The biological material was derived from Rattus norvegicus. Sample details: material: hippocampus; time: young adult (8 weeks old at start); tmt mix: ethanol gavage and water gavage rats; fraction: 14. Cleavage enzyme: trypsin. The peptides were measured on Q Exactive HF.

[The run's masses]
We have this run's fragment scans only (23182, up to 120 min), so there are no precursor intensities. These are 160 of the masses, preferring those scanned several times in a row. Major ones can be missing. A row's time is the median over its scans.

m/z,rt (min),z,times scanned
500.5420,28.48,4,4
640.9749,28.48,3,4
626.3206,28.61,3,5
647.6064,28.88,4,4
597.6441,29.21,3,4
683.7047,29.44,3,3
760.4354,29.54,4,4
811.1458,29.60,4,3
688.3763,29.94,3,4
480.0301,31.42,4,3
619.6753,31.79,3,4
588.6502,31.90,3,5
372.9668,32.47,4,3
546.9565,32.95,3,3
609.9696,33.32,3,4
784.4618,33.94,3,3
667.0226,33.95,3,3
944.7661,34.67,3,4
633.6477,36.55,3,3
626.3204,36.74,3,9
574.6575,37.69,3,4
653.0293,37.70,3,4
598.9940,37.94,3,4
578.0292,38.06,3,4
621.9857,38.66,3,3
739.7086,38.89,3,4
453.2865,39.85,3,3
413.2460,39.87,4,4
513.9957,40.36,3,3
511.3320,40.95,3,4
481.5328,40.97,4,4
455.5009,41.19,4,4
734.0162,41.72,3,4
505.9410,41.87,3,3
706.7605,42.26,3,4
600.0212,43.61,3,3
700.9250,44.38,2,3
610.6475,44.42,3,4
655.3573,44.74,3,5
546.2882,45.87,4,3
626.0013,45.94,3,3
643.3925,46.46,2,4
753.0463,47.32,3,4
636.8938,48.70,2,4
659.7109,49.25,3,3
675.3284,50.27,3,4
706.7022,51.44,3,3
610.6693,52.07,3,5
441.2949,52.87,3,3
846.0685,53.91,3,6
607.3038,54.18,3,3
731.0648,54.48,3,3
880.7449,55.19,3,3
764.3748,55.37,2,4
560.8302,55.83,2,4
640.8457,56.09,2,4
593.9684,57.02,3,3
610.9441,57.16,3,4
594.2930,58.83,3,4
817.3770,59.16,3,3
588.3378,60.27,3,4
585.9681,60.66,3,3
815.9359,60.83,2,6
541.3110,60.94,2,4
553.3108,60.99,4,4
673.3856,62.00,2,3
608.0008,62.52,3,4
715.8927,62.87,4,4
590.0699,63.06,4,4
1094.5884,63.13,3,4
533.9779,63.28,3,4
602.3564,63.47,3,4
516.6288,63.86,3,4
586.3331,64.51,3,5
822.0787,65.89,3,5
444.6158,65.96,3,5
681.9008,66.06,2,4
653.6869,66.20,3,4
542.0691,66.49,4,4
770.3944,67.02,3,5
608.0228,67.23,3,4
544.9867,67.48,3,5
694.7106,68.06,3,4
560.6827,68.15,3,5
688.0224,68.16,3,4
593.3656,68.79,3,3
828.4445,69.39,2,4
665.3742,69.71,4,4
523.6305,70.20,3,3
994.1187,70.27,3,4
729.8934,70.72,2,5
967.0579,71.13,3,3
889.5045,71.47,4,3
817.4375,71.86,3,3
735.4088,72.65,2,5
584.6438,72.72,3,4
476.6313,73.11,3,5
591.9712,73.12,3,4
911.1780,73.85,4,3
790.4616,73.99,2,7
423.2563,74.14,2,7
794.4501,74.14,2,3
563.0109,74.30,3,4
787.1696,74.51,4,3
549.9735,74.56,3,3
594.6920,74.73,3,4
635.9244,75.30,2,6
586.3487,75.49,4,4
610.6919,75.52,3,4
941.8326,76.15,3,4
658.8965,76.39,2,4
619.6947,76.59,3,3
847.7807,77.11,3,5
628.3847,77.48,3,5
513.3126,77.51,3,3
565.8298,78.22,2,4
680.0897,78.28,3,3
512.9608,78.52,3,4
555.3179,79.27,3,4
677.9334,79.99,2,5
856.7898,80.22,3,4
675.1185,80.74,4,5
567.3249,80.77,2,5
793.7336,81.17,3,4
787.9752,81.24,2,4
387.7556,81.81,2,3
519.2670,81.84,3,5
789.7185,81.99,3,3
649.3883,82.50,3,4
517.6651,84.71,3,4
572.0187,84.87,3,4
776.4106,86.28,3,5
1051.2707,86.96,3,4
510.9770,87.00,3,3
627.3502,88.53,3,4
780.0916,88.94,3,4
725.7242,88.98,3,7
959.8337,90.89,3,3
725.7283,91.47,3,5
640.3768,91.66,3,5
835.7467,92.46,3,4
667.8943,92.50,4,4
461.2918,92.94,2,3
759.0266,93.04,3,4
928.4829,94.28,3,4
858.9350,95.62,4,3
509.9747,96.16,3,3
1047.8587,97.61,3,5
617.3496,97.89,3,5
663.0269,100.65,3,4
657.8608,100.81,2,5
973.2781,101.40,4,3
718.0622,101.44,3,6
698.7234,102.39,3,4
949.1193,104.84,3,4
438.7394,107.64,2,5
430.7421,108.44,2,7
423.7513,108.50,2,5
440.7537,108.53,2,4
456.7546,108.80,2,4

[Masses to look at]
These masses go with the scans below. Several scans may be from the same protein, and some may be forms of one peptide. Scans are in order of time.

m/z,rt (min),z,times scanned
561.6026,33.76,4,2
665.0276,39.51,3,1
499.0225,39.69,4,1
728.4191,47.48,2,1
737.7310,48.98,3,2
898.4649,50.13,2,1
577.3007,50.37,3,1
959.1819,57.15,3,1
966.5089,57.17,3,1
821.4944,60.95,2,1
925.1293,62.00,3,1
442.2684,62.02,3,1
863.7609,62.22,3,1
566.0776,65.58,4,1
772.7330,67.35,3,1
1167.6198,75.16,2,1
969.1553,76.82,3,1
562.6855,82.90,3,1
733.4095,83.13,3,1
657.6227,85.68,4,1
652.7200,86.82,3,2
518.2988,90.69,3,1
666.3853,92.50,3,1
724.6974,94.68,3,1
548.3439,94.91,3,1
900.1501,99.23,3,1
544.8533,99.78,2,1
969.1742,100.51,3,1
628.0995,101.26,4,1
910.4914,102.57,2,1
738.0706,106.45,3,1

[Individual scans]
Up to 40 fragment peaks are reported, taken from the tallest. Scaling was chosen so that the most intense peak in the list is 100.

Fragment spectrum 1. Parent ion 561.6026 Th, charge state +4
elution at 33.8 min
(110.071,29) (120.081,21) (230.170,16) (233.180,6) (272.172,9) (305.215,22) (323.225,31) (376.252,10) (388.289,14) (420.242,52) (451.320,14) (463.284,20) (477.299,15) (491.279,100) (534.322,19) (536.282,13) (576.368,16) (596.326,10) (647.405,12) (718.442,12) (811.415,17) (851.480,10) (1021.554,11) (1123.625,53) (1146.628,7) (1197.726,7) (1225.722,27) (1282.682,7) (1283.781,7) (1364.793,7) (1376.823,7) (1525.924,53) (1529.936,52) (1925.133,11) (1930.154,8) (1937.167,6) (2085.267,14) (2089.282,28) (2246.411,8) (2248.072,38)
Marked peaks: none made
Best candidate: no reliable match

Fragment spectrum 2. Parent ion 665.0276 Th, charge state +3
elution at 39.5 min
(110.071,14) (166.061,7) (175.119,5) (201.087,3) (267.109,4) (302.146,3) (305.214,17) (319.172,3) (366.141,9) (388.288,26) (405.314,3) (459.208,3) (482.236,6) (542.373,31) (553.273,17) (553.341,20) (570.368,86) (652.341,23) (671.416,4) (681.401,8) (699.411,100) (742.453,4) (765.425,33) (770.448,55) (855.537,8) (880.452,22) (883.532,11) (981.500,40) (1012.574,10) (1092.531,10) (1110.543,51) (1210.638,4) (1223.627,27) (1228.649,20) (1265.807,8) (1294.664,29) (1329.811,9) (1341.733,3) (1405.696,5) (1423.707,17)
Marked peaks: {"110.071": "H immonium", "175.119": "y(1)", "201.087": "EA internal", "267.109": "HE internal", "302.146": "y(3)-NH3", "305.214": "cleaved tag", "319.172": "y(3)", "405.314": "a(1)", "459.208": "IETD internal", "482.236": "y(4)", "542.373": "a(2)", "553.273": "y(5)", "553.341": "b(2)-NH3", "570.368": "b(2)", "652.341": "y(6)", "671.416": "a(3)", "681.401": "b(3)-H2O", "699.411": "b(3)", "742.453": "a(4)", "765.425": "y(7)", "770.448": "b(4)", "855.537": "a(5)", "880.452": "y(8)", "883.532": "b(5)", "981.500": "y(9)", "1012.574": "b(6)", "1092.531": "y(10)-H2O", "1110.543": "y(10)", "1210.638": "b(8)-H2O", "1223.627": "y(11)", "1228.649": "b(8)", "1294.664": "y(12)", "1341.733": "b(9)", "1405.696": "y(13)-H2O", "1423.707": "y(13)"}
Best candidate: K(tmtpro)HEAIETDIVAYSGR, secure, 99%

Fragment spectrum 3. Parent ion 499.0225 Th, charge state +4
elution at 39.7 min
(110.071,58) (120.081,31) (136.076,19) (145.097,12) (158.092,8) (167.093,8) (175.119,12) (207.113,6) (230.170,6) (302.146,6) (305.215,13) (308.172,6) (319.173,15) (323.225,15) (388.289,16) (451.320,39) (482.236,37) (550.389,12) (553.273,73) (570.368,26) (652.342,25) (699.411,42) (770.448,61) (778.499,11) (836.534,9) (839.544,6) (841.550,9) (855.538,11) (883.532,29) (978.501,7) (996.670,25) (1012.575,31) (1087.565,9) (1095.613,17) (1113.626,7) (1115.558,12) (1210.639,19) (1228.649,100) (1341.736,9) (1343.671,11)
Same neutral mass as scan 2, in a different charge state and at about the same time. The peaks in common include scan 2's b(6), b(8), b(9), y(1), y(3), y(4), y(5) and y(6).
Marked peaks: {"110.071": "H immonium", "136.076": "Y immonium", "158.092": "y(1)-NH3", "175.119": "y(1)", "302.146": "y(3)-NH3", "305.215": "cleaved tag", "319.173": "y(3)", "482.236": "y(4)", "553.273": "y(5)", "570.368": "b(2)", "652.342": "y(6)", "699.411": "b(3)", "770.448": "b(4)", "855.538": "a(5)", "883.532": "b(5)", "1012.575": "b(6)", "1095.613": "b(7)-H2O", "1113.626": "b(7)", "1210.639": "b(8)-H2O", "1228.649": "b(8)", "1341.736": "b(9)"}
Best candidate: K(tmtpro)HEAIETDIVAYSGR, secure, 99%

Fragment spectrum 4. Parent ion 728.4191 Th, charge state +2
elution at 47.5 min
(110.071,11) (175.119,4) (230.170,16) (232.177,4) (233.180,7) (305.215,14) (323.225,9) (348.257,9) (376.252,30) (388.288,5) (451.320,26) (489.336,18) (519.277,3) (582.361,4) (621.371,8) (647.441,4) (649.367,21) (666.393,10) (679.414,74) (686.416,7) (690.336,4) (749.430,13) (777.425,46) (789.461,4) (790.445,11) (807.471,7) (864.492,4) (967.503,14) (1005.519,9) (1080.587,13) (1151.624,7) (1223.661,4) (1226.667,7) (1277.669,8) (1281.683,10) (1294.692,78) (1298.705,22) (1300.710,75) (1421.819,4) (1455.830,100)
Marked peaks: {"305.215": "cleaved tag", "348.257": "a(1)", "376.252": "b(1)", "451.320": "y(1)", "489.336": "b(2)", "582.361": "y(2)", "621.371": "a(3)", "649.367": "b(3)", "679.414": "y(3)", "749.430": "a(4)", "777.425": "b(4)", "789.461": "y(4)-H2O", "790.445": "y(4)-NH3", "807.471": "y(4)", "967.503": "y(5)", "1005.519": "b(6)", "1080.587": "y(6)", "1455.830": "precursor"}
Best candidate: (tmtpro)-ALC(cam)QPMK(tmtpro), secure, 99%

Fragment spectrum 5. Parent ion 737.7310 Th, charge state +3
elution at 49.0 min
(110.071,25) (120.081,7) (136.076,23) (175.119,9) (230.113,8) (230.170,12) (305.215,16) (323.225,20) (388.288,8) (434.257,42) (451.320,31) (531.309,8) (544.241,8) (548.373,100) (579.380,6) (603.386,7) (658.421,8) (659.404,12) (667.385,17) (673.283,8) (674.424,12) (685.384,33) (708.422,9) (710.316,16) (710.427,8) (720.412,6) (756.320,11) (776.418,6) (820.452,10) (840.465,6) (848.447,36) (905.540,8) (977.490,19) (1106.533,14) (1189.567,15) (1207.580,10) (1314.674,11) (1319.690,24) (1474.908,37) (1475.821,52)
Marked peaks: {"136.076": "Y immonium", "230.113": "TQ internal", "305.215": "cleaved tag", "434.257": "b(1)", "451.320": "y(1)", "531.309": "b(2)", "544.241": "PPGYE internal", "548.373": "y(2)", "658.421": "y(3)-H2O", "659.404": "y(3)-NH3", "673.283": "PPGYEE internal", "685.384": "b(4)", "820.452": "a(5)", "848.447": "b(5)", "905.540": "y(5)", "977.490": "b(6)", "1106.533": "b(7)", "1189.567": "b(8)-H2O", "1207.580": "b(8)"}
Best candidate: (tmtpro)-EPPGYEETVTQQPK(tmtpro), secure, 99%

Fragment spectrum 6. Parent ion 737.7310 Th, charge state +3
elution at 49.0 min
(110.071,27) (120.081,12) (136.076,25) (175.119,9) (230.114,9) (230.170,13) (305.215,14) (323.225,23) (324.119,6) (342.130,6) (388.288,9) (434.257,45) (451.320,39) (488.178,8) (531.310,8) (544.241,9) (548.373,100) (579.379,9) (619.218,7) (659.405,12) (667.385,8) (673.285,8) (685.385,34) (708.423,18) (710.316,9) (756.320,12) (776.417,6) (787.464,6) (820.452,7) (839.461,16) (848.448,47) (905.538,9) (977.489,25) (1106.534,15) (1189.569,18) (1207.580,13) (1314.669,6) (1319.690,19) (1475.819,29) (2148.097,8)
Same precursor as scan 5 and at about the same time. Recurring here: that scan's b(4), b(5), b(6), b(7), b(8), y(1), y(2) and y(5).
Marked peaks: {"136.076": "Y immonium", "230.114": "TQ internal", "305.215": "cleaved tag", "434.257": "b(1)", "451.320": "y(1)", "531.310": "b(2)", "544.241": "PPGYE internal", "548.373": "y(2)", "659.405": "y(3)-NH3", "673.285": "PPGYEE internal", "685.385": "b(4)", "787.464": "y(4)-NH3", "820.452": "a(5)", "848.448": "b(5)", "905.538": "y(5)", "977.489": "b(6)", "1106.534": "b(7)", "1189.569": "b(8)-H2O", "1207.580": "b(8)"}
Best candidate: (tmtpro)-EPPGYEETVTQQPK(tmtpro), secure, 99%

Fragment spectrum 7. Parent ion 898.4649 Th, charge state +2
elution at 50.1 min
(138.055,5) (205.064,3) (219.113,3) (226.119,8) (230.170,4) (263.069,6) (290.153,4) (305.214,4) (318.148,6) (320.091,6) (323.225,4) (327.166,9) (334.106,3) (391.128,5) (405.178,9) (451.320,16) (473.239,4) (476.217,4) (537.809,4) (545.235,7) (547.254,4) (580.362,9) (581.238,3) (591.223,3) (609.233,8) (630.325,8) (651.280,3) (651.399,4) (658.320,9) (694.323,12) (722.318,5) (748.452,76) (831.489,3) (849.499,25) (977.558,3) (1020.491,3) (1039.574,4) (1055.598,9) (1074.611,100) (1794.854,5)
Marked peaks: {"205.064": "M(ox)G internal", "219.113": "b(2)", "226.119": "PQ internal", "263.069": "DM(ox) internal", "290.153": "b(3)", "305.214": "cleaved tag", "318.148": "M(ox)GI internal", "320.091": "DM(ox)G internal", "327.166": "PQT internal", "334.106": "ADM(ox) internal", "391.128": "ADM(ox)G internal", "405.178": "b(4)", "451.320": "y(1)", "537.809": "y(7)^2", "545.235": "b(6)-CH4SO", "580.362": "y(2)", "581.238": "a(6)", "591.223": "b(6)-H2O", "609.233": "b(6)", "651.399": "y(3)", "658.320": "b(7)-CH4SO", "694.323": "a(7)", "722.318": "b(7)", "748.452": "y(4)", "831.489": "y(5)-H2O", "849.499": "y(5)", "977.558": "y(6)", "1074.611": "y(7)"}
Best candidate: FAADM(ox)GIPQTPAEK(tmtpro), secure, 99%

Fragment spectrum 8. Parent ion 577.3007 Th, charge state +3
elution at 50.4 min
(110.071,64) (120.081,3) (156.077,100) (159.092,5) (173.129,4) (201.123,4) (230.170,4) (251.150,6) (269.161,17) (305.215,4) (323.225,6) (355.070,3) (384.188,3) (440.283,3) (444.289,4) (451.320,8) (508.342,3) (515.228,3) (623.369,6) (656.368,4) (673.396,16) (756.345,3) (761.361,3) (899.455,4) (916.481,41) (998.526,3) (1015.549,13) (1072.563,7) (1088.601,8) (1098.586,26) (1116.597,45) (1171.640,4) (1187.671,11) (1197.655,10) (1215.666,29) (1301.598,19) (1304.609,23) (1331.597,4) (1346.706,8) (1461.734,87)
Marked peaks: {"110.071": "H immonium", "156.077": "y(1)", "173.129": "VT-CO internal", "201.123": "VT internal", "251.150": "y(2)-H2O", "269.161": "y(2)", "305.215": "cleaved tag", "384.188": "y(3)", "515.228": "y(4)", "656.368": "b(3)-NH3", "673.396": "b(3)", "899.455": "b(6)-NH3", "916.481": "b(6)", "998.526": "b(7)-NH3", "1015.549": "b(7)", "1088.601": "a(8)", "1098.586": "b(8)-H2O", "1116.597": "b(8)", "1187.671": "a(9)", "1197.655": "b(9)-H2O", "1215.666": "b(9)", "1346.706": "b(10)", "1461.734": "b(11)"}
Best candidate: (tmtpro)-RPDAGDVTVMDLH, secure, 99%

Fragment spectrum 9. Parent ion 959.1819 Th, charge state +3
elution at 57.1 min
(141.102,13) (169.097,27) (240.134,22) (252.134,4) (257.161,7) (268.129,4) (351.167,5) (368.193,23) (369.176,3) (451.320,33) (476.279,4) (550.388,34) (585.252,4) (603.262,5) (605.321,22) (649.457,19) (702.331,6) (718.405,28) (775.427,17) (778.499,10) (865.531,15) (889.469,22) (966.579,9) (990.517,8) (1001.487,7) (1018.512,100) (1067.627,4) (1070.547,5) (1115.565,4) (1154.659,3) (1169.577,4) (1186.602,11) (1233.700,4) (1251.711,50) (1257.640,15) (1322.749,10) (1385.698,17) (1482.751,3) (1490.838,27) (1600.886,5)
Marked peaks: {"141.102": "PA-CO internal", "169.097": "PA internal", "240.134": "PAA internal", "368.193": "PAAQ internal", "369.176": "EPAA internal", "451.320": "y(1)", "476.279": "b(2)", "550.388": "y(2)", "603.262": "PSTTSE internal", "605.321": "b(3)", "649.457": "y(3)", "718.405": "b(4)", "775.427": "b(5)", "778.499": "y(4)", "865.531": "y(5)", "889.469": "b(6)", "966.579": "y(6)", "990.517": "a(7)", "1001.487": "b(7)-NH3", "1018.512": "b(7)", "1067.627": "y(7)", "1115.565": "b(8)", "1154.659": "y(8)", "1169.577": "b(9)-NH3", "1186.602": "b(9)", "1233.700": "y(9)-H2O", "1251.711": "y(9)", "1257.640": "b(10)", "1322.749": "y(10)", "1385.698": "b(11)", "1482.751": "b(12)", "1490.838": "y(12)", "1600.886": "y(13)-H2O"}
Best candidate: (tmtpro)-GNELGNEPAAQPAAPSTTSEVVK(tmtpro), secure, 99%

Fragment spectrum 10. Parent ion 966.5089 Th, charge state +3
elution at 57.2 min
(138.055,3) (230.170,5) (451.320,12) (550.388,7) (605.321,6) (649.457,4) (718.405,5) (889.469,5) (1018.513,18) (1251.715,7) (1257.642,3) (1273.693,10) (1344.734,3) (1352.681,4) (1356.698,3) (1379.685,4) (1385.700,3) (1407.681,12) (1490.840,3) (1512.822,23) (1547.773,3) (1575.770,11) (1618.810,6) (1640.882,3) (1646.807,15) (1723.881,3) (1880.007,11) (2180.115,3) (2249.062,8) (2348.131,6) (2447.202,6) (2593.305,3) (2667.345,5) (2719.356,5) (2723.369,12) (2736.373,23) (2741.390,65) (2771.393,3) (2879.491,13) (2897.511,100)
Marked peaks: none made
Best candidate: unidentified

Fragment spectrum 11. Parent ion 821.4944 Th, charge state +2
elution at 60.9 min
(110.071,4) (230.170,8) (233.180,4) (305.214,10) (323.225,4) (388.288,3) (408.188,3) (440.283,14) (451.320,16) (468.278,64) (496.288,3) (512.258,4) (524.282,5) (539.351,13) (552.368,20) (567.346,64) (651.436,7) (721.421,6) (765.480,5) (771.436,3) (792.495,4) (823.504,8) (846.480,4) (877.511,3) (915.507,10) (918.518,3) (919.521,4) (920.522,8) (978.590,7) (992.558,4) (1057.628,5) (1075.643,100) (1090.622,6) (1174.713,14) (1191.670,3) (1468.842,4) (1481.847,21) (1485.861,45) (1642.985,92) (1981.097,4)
Marked peaks: {"305.214": "cleaved tag", "440.283": "a(1)", "451.320": "y(1)", "468.278": "b(1)", "524.282": "PGVGNV internal", "539.351": "a(2)", "552.368": "y(2)", "567.346": "b(2)", "651.436": "y(3)", "721.421": "b(4)", "765.480": "y(4)", "877.511": "b(6)", "978.590": "y(7)", "1057.628": "y(8)-H2O", "1075.643": "y(8)", "1090.622": "b(8)", "1174.713": "y(9)", "1191.670": "b(9)"}
Best candidate: (tmtpro)-YVPGVGNVTK(tmtpro), secure, 99%

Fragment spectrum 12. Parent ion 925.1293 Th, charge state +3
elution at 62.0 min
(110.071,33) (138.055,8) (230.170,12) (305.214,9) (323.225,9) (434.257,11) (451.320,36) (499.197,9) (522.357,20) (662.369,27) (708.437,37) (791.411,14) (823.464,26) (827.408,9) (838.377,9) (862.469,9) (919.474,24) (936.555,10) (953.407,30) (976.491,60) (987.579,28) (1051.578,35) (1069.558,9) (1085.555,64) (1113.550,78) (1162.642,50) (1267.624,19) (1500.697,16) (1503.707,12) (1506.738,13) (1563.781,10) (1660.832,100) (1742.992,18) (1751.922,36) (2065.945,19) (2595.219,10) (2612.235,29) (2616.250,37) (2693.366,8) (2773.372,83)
Marked peaks: {"110.071": "H immonium", "305.214": "cleaved tag", "434.257": "b(1)", "451.320": "y(1)", "499.197": "PGPSC(cam) internal", "522.357": "y(2)", "662.369": "b(3)", "708.437": "y(3)", "791.411": "b(4)", "823.464": "y(4)", "919.474": "b(5)", "936.555": "y(5)", "976.491": "b(6)", "1085.555": "a(7)", "1113.550": "b(7)", "1162.642": "y(7)", "1267.624": "b(9)", "1563.781": "y(11)", "1660.832": "y(12)", "2065.945": "b(16)", "2773.372": "precursor"}
Best candidate: (tmtpro)-ELDEQGHPGPSC(cam)PEIDWAK(tmtpro), secure, 99%

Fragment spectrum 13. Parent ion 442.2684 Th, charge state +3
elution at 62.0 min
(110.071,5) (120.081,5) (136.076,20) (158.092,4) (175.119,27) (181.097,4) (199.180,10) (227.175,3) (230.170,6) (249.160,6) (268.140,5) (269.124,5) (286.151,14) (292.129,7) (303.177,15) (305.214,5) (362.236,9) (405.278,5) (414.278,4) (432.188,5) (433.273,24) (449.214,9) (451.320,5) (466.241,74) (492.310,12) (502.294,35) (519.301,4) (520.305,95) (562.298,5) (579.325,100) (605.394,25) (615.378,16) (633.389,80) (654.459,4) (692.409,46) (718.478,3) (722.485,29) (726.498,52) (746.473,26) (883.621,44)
Marked peaks: {"136.076": "Y immonium", "158.092": "y(1)-NH3", "175.119": "y(1)", "199.180": "LL-CO internal", "227.175": "LL internal", "286.151": "y(2)-NH3", "292.129": "YQ internal", "303.177": "y(2)", "305.214": "cleaved tag", "362.236": "b(1)", "405.278": "a(2)", "433.273": "b(2)", "449.214": "y(3)-NH3", "466.241": "y(3)", "492.310": "a(3)", "502.294": "b(3)-H2O", "520.305": "b(3)", "562.298": "y(4)-NH3", "579.325": "y(4)", "605.394": "a(4)", "615.378": "b(4)-H2O", "633.389": "b(4)", "692.409": "y(5)", "718.478": "a(5)", "746.473": "b(5)"}
Best candidate: (tmtpro)-GASLLLYQR, secure, 99%

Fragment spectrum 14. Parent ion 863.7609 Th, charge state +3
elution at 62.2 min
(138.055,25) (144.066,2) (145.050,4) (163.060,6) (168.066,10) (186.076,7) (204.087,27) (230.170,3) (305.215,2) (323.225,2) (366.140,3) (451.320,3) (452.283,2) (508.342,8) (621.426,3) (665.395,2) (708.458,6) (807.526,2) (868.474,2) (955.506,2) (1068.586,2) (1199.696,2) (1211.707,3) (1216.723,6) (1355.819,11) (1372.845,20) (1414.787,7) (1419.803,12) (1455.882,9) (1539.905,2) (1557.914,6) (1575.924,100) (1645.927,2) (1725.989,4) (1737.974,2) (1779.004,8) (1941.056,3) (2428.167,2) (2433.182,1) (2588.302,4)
Marked peaks: {"138.055": "HexNAc fragment oxonium", "144.066": "HexNAc fragment oxonium", "168.066": "HexNAc-2H2O oxonium", "186.076": "HexNAc-H2O oxonium", "204.087": "HexNAc oxonium", "305.215": "cleaved tag", "366.140": "HexHexNAc oxonium", "451.320": "y(1)", "452.283": "b(1)", "508.342": "y(2)", "621.426": "y(3)", "665.395": "b(3)", "708.458": "y(4)", "807.526": "y(5)", "1372.845": "Y0", "1575.924": "Y1", "1779.004": "Y2", "1941.056": "Y3"}
Best candidate: (tmtpro)-FN(HexNAc2Hex5)VSLGK(tmtpro), probable, 90%

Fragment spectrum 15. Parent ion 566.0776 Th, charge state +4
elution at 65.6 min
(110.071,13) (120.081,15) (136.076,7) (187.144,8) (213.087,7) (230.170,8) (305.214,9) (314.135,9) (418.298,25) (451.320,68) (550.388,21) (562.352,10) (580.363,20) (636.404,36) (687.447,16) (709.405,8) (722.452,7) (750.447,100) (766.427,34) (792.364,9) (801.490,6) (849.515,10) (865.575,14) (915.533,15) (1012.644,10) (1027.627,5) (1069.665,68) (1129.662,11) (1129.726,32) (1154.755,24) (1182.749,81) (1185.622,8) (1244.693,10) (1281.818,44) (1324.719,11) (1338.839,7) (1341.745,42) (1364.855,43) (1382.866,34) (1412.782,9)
Marked peaks: {"110.071": "H immonium", "120.081": "F immonium", "213.087": "PD internal", "305.214": "cleaved tag", "314.135": "PDT internal", "418.298": "b(1)", "451.320": "y(1)", "550.388": "y(2)", "636.404": "b(3)", "687.447": "y(3)", "722.452": "a(4)", "750.447": "b(4)", "801.490": "y(4)", "849.515": "b(5)", "915.533": "y(5)", "1129.662": "y(7)", "1244.693": "y(8)", "1324.719": "y(9)-NH3", "1341.745": "y(9)", "1412.782": "y(10)"}
Best candidate: (tmtpro)-IFANVAPDTINNHVK(tmtpro), secure, 99%

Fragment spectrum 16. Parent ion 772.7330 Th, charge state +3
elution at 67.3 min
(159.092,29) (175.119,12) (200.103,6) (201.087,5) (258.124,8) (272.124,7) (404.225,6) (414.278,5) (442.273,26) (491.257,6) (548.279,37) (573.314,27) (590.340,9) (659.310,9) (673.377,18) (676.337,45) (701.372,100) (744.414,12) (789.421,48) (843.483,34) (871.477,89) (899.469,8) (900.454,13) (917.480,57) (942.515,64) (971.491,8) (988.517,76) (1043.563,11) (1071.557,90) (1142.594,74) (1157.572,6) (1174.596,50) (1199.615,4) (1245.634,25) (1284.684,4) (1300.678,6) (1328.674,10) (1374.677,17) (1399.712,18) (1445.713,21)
Marked peaks: {"159.092": "W immonium", "175.119": "y(1)", "200.103": "QA internal", "201.087": "AE internal", "258.124": "AW internal", "272.124": "AEA internal", "404.225": "y(4)", "414.278": "a(1)", "442.273": "b(1)", "491.257": "y(5)", "548.279": "y(6)", "573.314": "b(2)", "659.310": "y(7)-NH3", "673.377": "a(3)", "676.337": "y(7)", "701.372": "b(3)", "789.421": "y(8)", "843.483": "a(5)", "871.477": "b(5)", "899.469": "y(9)-H2O", "900.454": "y(9)-NH3", "917.480": "y(9)", "942.515": "b(6)", "971.491": "y(10)-NH3", "988.517": "y(10)", "1043.563": "a(7)", "1071.557": "b(7)", "1142.594": "b(8)", "1157.572": "y(11)-NH3", "1174.596": "y(11)", "1245.634": "y(12)", "1300.678": "a(9)", "1328.674": "b(9)", "1374.677": "y(13)", "1399.712": "b(10)", "1445.713": "y(14)"}
Best candidate: (tmtpro)-HMQAVAEAWAQLQGSSAAR, secure, 99%

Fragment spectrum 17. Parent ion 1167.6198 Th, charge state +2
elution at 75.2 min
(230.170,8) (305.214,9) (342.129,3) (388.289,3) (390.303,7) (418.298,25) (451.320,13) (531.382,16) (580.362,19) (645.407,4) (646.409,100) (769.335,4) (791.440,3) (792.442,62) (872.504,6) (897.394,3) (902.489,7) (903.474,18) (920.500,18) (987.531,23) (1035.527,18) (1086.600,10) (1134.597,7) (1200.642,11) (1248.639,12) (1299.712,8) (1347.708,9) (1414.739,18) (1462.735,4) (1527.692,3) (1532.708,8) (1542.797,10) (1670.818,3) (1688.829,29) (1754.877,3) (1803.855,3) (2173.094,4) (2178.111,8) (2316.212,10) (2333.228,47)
Marked peaks: {"305.214": "cleaved tag", "342.129": "DPE internal", "390.303": "a(1)", "418.298": "b(1)", "451.320": "y(1)", "531.382": "b(2)", "580.362": "y(2)", "646.409": "b(3)", "792.442": "y(4)", "872.504": "b(5)", "902.489": "y(5)-H2O", "903.474": "y(5)-NH3", "920.500": "y(5)", "987.531": "b(6)", "1035.527": "y(6)", "1086.600": "b(7)", "1134.597": "y(7)", "1200.642": "b(8)", "1248.639": "y(8)", "1299.712": "b(9)", "1347.708": "y(9)", "1414.739": "b(10)", "1462.735": "y(10)", "1542.797": "b(11)", "1670.818": "y(12)-H2O", "1688.829": "y(12)", "1754.877": "b(13)", "1803.855": "y(13)"}
Best candidate: (tmtpro)-LLDPEDVNVDQPDEK(tmtpro), secure, 99%

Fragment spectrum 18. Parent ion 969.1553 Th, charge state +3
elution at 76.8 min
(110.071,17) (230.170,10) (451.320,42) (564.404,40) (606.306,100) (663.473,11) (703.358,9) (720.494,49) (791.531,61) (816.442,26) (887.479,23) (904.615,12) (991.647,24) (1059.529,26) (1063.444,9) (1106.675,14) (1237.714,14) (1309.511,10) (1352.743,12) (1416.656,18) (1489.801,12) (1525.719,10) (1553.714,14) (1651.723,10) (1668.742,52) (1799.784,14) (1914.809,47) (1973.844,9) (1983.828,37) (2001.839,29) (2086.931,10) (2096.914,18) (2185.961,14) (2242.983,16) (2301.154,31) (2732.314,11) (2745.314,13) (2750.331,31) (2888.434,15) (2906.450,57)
Marked peaks: {"110.071": "H immonium", "451.320": "y(1)", "564.404": "y(2)", "606.306": "b(3)", "663.473": "y(3)", "703.358": "b(4)", "720.494": "y(4)", "791.531": "y(5)", "816.442": "b(5)", "887.479": "b(6)", "904.615": "y(6)", "991.647": "y(7)", "1059.529": "b(8)", "1106.675": "y(8)", "1237.714": "y(9)", "1352.743": "y(10)", "1416.656": "b(11)", "1489.801": "y(11)", "1525.719": "a(12)", "1553.714": "b(12)", "1651.723": "b(13)-NH3", "1668.742": "b(13)", "1799.784": "b(14)", "1914.809": "b(15)", "1973.844": "a(16)", "1983.828": "b(16)-H2O", "2001.839": "b(16)", "2096.914": "b(17)-H2O", "2185.961": "b(18)", "2242.983": "b(19)"}
Best candidate: (tmtpro)-GEDPLAGDQNDHDMDSIAGVLK(tmtpro), secure, 99%

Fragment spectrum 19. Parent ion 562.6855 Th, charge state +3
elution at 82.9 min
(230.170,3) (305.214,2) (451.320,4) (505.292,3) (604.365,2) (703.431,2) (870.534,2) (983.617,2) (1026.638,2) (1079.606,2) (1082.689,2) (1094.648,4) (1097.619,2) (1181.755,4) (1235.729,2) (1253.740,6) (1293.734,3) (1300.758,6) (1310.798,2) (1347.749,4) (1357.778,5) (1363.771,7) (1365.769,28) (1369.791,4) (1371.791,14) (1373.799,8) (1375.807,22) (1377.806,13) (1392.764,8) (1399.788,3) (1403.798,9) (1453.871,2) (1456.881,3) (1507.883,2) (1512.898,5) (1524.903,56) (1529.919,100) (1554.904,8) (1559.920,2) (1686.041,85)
Marked peaks: none made
Best candidate: none found

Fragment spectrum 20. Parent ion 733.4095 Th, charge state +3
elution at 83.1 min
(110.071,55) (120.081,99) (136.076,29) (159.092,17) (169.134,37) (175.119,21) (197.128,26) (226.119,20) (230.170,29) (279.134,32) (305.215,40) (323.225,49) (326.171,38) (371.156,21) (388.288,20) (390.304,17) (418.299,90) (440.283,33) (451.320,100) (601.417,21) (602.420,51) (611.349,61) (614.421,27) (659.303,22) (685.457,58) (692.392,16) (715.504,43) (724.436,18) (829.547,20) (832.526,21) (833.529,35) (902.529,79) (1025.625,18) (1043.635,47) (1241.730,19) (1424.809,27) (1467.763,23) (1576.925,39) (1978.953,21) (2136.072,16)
Marked peaks: {"120.081": "F immonium", "305.215": "cleaved tag", "371.156": "PTGD internal", "390.304": "a(1)", "418.299": "b(1)", "451.320": "y(1)", "611.349": "y(2)", "614.421": "b(3)", "685.457": "b(4)", "724.436": "y(3)", "832.526": "b(5)"}
Best candidate: (tmtpro)-IPVAFPTGDANSLC(cam)K(tmtpro), secure, 99%

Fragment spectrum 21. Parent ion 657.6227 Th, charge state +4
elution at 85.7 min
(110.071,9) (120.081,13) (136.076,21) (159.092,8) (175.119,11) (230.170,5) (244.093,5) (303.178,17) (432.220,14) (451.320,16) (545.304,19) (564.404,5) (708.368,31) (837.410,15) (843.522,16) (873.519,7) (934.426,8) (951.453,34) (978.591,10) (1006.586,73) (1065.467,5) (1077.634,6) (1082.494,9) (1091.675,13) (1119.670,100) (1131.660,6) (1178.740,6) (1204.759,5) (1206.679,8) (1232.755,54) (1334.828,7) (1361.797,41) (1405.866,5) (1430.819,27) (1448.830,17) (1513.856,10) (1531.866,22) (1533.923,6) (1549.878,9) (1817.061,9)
Marked peaks: none made
Best candidate: unknown

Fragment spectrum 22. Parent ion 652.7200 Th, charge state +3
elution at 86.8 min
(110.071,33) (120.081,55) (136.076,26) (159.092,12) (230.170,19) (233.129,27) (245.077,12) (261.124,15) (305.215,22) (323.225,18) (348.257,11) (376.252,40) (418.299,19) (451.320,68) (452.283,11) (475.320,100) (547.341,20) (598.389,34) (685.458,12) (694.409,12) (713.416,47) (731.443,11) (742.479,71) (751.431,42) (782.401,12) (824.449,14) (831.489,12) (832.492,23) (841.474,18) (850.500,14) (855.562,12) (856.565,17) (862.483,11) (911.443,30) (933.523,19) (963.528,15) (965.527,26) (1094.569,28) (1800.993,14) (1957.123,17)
Marked peaks: {"120.081": "F immonium", "136.076": "Y immonium", "233.129": "PY-CO internal", "261.124": "PY internal", "305.215": "cleaved tag", "348.257": "a(1)", "376.252": "b(1)", "451.320": "y(1)", "475.320": "b(2)", "598.389": "y(2)", "685.458": "b(4)", "713.416": "y(3)", "742.479": "b(5)", "824.449": "y(4)-NH3", "841.474": "y(4)", "855.562": "b(6)"}
Best candidate: (tmtpro)-AVPLGLPYQDFK(tmtpro), secure, 99%

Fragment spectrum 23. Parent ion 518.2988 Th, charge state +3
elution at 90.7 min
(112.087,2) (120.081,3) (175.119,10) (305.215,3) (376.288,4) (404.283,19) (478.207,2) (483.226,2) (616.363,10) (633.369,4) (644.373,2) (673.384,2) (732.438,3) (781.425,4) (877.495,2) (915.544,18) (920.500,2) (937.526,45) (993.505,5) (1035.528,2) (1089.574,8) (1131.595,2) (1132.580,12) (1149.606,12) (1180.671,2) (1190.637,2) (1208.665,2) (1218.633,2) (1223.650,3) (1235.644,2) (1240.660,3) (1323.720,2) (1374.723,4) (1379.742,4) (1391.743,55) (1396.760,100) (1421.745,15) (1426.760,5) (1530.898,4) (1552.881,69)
Marked peaks: none made
Best candidate: no reliable match

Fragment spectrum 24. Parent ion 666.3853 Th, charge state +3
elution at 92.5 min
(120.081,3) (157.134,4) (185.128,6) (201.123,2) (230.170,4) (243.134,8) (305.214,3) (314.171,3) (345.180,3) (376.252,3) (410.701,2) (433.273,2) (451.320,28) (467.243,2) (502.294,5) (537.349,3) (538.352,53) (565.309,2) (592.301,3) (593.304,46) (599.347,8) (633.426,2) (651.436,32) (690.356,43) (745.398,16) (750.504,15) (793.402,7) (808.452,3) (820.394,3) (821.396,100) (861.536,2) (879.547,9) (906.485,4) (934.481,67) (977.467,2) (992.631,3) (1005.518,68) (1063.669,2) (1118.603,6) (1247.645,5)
Marked peaks: {"157.134": "LA-CO internal", "185.128": "LA internal", "201.123": "LS internal", "243.134": "LE internal", "305.214": "cleaved tag", "314.171": "ALE internal", "376.252": "b(1)", "433.273": "b(2)", "451.320": "y(1)", "538.352": "y(2)", "565.309": "a(3)", "593.304": "b(3)", "633.426": "y(3)-H2O", "651.436": "y(3)", "690.356": "b(4)", "750.504": "y(4)", "793.402": "a(5)", "821.396": "b(5)", "861.536": "y(5)-H2O", "879.547": "y(5)", "906.485": "a(6)", "934.481": "b(6)", "992.631": "y(6)", "1005.518": "b(7)", "1063.669": "y(7)", "1118.603": "b(8)", "1247.645": "b(9)"}
Best candidate: (tmtpro)-AGC(cam)PMLALEVLSK(tmtpro), secure, 99%

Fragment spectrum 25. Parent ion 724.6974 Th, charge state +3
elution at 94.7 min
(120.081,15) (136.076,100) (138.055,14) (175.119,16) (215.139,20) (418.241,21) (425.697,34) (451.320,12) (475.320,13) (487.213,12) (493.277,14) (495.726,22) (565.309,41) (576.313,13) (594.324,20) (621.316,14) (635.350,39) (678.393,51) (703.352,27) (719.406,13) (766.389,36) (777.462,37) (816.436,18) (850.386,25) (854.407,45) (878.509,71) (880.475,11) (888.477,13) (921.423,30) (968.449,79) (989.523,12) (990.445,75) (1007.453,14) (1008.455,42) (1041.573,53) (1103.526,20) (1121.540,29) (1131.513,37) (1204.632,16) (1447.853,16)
Marked peaks: {"120.081": "F immonium", "136.076": "Y immonium", "175.119": "y(1)", "418.241": "y(4)", "493.277": "b(2)", "565.309": "y(5)", "576.313": "b(3)-H2O", "594.324": "b(3)", "678.393": "y(6)", "777.462": "y(7)", "854.407": "b(5)", "878.509": "y(8)", "968.449": "b(6)", "1041.573": "y(9)", "1131.513": "b(7)", "1204.632": "y(10)"}
Best candidate: (tmtpro)-GMTEMNYYTVLFGVSR, secure, 99%

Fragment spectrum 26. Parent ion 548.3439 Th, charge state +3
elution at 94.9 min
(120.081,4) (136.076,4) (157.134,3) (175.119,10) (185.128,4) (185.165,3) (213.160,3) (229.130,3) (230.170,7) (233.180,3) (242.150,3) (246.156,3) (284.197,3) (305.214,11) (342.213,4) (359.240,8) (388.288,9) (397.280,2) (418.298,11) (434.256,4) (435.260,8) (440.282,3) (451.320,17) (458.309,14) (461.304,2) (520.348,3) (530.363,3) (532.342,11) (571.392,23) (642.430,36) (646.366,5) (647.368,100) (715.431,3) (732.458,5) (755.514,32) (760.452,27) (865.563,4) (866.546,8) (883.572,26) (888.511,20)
Marked peaks: {"157.134": "LA-CO internal", "175.119": "y(1)", "185.128": "LA internal", "185.165": "LV-CO internal", "213.160": "LV internal", "229.130": "y(2)-NH3", "242.150": "IQ internal", "246.156": "y(2)", "284.197": "ALV internal", "305.214": "cleaved tag", "342.213": "y(3)-NH3", "359.240": "y(3)", "397.280": "LALV internal", "418.298": "b(1)", "458.309": "y(4)", "532.342": "b(2)", "571.392": "y(5)", "642.430": "y(6)", "647.368": "b(3)", "732.458": "a(4)", "755.514": "y(7)", "760.452": "b(4)", "866.546": "y(8)-NH3", "883.572": "y(8)", "888.511": "b(5)"}
Best candidate: (tmtpro)-LNDIQLALVIAR, secure, 99%

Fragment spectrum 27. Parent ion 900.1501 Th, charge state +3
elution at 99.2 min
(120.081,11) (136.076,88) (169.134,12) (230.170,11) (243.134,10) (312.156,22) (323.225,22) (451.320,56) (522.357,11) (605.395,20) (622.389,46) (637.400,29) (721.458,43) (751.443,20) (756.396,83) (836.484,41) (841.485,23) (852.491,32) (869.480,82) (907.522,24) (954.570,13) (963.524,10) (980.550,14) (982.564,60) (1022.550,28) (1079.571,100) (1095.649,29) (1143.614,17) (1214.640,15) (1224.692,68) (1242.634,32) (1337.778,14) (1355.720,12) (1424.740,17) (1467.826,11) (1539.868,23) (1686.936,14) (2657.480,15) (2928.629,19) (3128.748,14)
Marked peaks: {"120.081": "F immonium", "136.076": "Y immonium", "451.320": "y(1)", "622.389": "b(3)", "637.400": "y(2)", "721.458": "b(4)", "751.443": "y(3)", "836.484": "b(5)", "852.491": "y(4)", "907.522": "b(6)", "963.524": "y(5)-NH3", "980.550": "y(5)", "1022.550": "b(7)", "1079.571": "b(8)", "1143.614": "y(6)", "1214.640": "a(9)", "1242.634": "b(9)", "1355.720": "b(10)", "1424.740": "b(11)-H2O"}
Best candidate: (tmtpro)-FGIVDADGYLSLYQTNWK(tmtpro), secure, 99%

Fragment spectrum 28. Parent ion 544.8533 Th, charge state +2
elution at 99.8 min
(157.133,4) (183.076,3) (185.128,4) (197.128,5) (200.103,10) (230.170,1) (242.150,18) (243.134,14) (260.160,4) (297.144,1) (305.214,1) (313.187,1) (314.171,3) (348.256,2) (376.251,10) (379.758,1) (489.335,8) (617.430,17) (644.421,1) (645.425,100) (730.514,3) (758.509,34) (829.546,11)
Marked peaks: {"157.133": "LA-CO internal", "185.128": "LA internal", "200.103": "AQ internal", "242.150": "y(2)-H2O", "243.134": "y(2)-NH3", "260.160": "y(2)", "305.214": "cleaved tag", "313.187": "y(3)-H2O", "314.171": "y(3)-NH3", "348.256": "a(1)", "376.251": "b(1)", "489.335": "b(2)", "617.430": "a(4)", "645.425": "b(4)", "730.514": "a(5)", "758.509": "b(5)", "829.546": "b(6)"}
Best candidate: (tmtpro)-ALGVLAQL, secure, 99%

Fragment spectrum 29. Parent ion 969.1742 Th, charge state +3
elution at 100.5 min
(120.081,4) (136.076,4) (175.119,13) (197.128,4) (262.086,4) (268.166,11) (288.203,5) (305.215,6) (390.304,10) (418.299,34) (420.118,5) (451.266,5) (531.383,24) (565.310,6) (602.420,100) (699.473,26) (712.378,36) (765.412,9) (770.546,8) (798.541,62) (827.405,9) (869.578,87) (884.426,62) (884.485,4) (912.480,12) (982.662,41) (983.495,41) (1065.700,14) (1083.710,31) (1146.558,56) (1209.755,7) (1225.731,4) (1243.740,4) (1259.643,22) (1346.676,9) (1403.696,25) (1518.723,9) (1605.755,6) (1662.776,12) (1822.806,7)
Marked peaks: {"120.081": "F immonium", "136.076": "Y immonium", "175.119": "y(1)", "197.128": "PV internal", "262.086": "TC(cam) internal", "268.166": "APV internal", "288.203": "y(2)", "305.215": "cleaved tag", "390.304": "a(1)", "418.299": "b(1)", "420.118": "C(cam)GSD internal", "451.266": "y(3)", "531.383": "b(2)", "565.310": "y(4)", "602.420": "b(3)", "699.473": "b(4)", "712.378": "y(5)", "770.546": "a(5)", "798.541": "b(5)", "827.405": "y(6)", "869.578": "b(6)", "884.426": "y(7)", "982.662": "b(7)", "983.495": "y(8)", "1065.700": "b(8)-H2O", "1083.710": "b(8)", "1146.558": "y(9)", "1225.731": "b(9)-H2O", "1243.740": "b(9)", "1259.643": "y(10)", "1346.676": "y(11)", "1403.696": "y(12)", "1518.723": "y(13)", "1605.755": "y(14)", "1662.776": "y(15)", "1822.806": "y(16)"}
Best candidate: (tmtpro)-LLAPVALTC(cam)GSDGSLYVGDFNYIR, secure, 99%

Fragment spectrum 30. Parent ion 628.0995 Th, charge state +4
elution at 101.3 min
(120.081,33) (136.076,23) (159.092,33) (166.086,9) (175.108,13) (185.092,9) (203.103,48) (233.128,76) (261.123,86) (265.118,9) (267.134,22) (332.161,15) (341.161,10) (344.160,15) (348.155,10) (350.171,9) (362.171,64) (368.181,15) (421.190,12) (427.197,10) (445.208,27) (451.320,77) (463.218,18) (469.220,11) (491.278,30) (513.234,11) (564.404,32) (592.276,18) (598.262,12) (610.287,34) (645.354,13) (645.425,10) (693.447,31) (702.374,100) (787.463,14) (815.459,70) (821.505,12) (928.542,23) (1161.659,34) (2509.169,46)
Marked peaks: {"120.081": "F immonium", "159.092": "W immonium", "341.161": "PGW internal", "421.190": "LC(cam)F internal", "451.320": "y(1)", "469.220": "PGWQ internal", "491.278": "b(2)", "564.404": "y(2)", "598.262": "PGWQE internal", "645.354": "b(4)", "693.447": "y(3)", "702.374": "b(5)", "787.463": "a(6)", "815.459": "b(6)", "821.505": "y(4)", "928.542": "b(7)", "1161.659": "y(7)"}
Best candidate: (tmtpro)-GEPGGILC(cam)FLPGWQEIK(tmtpro), secure, 99%

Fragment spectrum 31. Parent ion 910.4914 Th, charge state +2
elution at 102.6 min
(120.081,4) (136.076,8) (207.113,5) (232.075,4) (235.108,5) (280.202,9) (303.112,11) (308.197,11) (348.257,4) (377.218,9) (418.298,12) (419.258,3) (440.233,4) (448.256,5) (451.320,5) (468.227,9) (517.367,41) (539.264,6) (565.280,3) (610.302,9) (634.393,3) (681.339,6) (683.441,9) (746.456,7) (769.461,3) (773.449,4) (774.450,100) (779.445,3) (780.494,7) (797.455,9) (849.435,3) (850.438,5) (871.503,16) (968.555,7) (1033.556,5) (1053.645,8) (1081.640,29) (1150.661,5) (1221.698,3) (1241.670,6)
Marked peaks: {"136.076": "Y immonium", "207.113": "AY-CO internal", "232.075": "C(cam)A internal", "235.108": "AY internal", "303.112": "C(cam)AA internal", "308.197": "PPI internal", "418.298": "b(1)", "468.227": "C(cam)PPI internal", "517.367": "b(2)", "539.264": "PPIC(cam)A internal", "565.280": "PC(cam)PPI internal", "610.302": "PPIC(cam)AA internal", "746.456": "a(4)", "774.450": "b(4)", "871.503": "b(5)", "968.555": "b(6)", "1053.645": "a(7)", "1081.640": "b(7)", "1241.670": "b(8)"}
Best candidate: (tmtpro)-LVPC(cam)PPIC(cam)AAAYAL, secure, 99%

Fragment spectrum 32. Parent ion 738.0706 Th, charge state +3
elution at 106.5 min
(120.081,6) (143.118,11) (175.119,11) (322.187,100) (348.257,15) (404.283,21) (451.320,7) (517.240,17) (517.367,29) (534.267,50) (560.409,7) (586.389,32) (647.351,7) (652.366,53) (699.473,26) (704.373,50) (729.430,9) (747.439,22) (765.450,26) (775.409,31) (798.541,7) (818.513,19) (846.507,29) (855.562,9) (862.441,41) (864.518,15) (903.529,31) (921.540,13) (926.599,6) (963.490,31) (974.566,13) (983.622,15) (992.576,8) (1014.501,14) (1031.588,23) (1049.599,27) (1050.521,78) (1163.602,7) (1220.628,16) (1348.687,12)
Marked peaks: none made
Best candidate: no confident match

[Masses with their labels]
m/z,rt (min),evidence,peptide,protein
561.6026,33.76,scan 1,no label,-
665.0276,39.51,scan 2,K(tmtpro)HEAIETDIVAYSGR,Sptbn2
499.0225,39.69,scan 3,K(tmtpro)HEAIETDIVAYSGR,Sptbn2
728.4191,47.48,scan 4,(tmtpro)-ALC(cam)QPMK(tmtpro),Sptbn2
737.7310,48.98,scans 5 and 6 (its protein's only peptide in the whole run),(tmtpro)-EPPGYEETVTQQPK(tmtpro),Mrtfa (rests on one peptide)
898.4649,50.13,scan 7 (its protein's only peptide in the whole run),FAADM(ox)GIPQTPAEK(tmtpro),Asrgl1 (rests on one peptide)
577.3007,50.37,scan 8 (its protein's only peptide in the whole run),(tmtpro)-RPDAGDVTVMDLH,Sez6l (rests on one peptide)
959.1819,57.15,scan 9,(tmtpro)-GNELGNEPAAQPAAPSTTSEVVK(tmtpro),Pitpnm1
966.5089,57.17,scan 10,no label,-
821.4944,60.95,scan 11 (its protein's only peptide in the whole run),(tmtpro)-YVPGVGNVTK(tmtpro),Ubr1 (rests on one peptide)
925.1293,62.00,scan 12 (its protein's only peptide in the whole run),(tmtpro)-ELDEQGHPGPSC(cam)PEIDWAK(tmtpro),Lurap1 (rests on one peptide)
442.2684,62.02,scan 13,(tmtpro)-GASLLLYQR,Srgap2
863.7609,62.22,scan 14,(tmtpro)-FN(HexNAc2Hex5)VSLGK(tmtpro),Tenm4
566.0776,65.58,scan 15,(tmtpro)-IFANVAPDTINNHVK(tmtpro),Nrbp1
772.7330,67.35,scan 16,(tmtpro)-HMQAVAEAWAQLQGSSAAR,Sptbn2
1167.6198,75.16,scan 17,(tmtpro)-LLDPEDVNVDQPDEK(tmtpro),Sptbn2
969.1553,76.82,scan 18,(tmtpro)-GEDPLAGDQNDHDMDSIAGVLK(tmtpro),Srgap2
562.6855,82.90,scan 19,no label,-
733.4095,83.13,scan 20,(tmtpro)-IPVAFPTGDANSLC(cam)K(tmtpro),Dmxl1
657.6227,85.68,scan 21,no label,-
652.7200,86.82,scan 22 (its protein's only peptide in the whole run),(tmtpro)-AVPLGLPYQDFK(tmtpro),Ttbk1 (rests on one peptide)
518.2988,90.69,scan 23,no label,-
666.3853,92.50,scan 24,(tmtpro)-AGC(cam)PMLALEVLSK(tmtpro),Dmxl1
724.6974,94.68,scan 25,(tmtpro)-GMTEMNYYTVLFGVSR,Cs
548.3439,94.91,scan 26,(tmtpro)-LNDIQLALVIAR,Dmxl1
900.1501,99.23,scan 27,(tmtpro)-FGIVDADGYLSLYQTNWK(tmtpro),Dmxl1
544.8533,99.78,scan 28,(tmtpro)-ALGVLAQL,Cs
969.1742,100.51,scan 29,(tmtpro)-LLAPVALTC(cam)GSDGSLYVGDFNYIR,Tenm4
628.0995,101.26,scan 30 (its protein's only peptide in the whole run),(tmtpro)-GEPGGILC(cam)FLPGWQEIK(tmtpro),Dhx30 (rests on one peptide)
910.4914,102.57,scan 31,(tmtpro)-LVPC(cam)PPIC(cam)AAAYAL,Pitpnm1
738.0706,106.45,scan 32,no label,-

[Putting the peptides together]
- Scans 2, 3, 4, 16 and 17: 4 peptides of Spectrin beta chain, non-erythrocytic 2 (Sptbn2, Q9QWN8). These scans cover residues 253-267, 466-480, 1472-1478 and 1881-1899 of its 2388 residues.
- Scans 9 and 31: 2 peptides of Membrane-associated phosphatidylinositol transfer protein 1 (Pitpnm1, Q5U2N3). These scans cover residues 479-492 and 803-825 of its 1242 residues.
- Scans 13 and 18: 2 peptides of SLIT-ROBO Rho GTPase-activating protein 2 (Srgap2, D4A208). These scans cover residues 545-566 and 752-760 of its 1071 residues.
- Scans 14 and 29: 2 peptides of Teneurin transmembrane protein 4 (Tenm4, A0ABK0LJN5). These scans cover residues 561-567 and 1324-1347 of its 2864 residues.
- Scans 20, 24, 26 and 27: 4 peptides of DmX-like protein 1 (Dmxl1, A0A8I5ZU67). These scans cover residues 530-544, 1718-1729, 1869-1881 and 2839-2856 of its 3064 residues.
- Scans 25 and 28: 2 peptides of Citrate synthase, mitochondrial (Cs, Q8VHF5). These scans cover residues 413-436 of its 466 residues.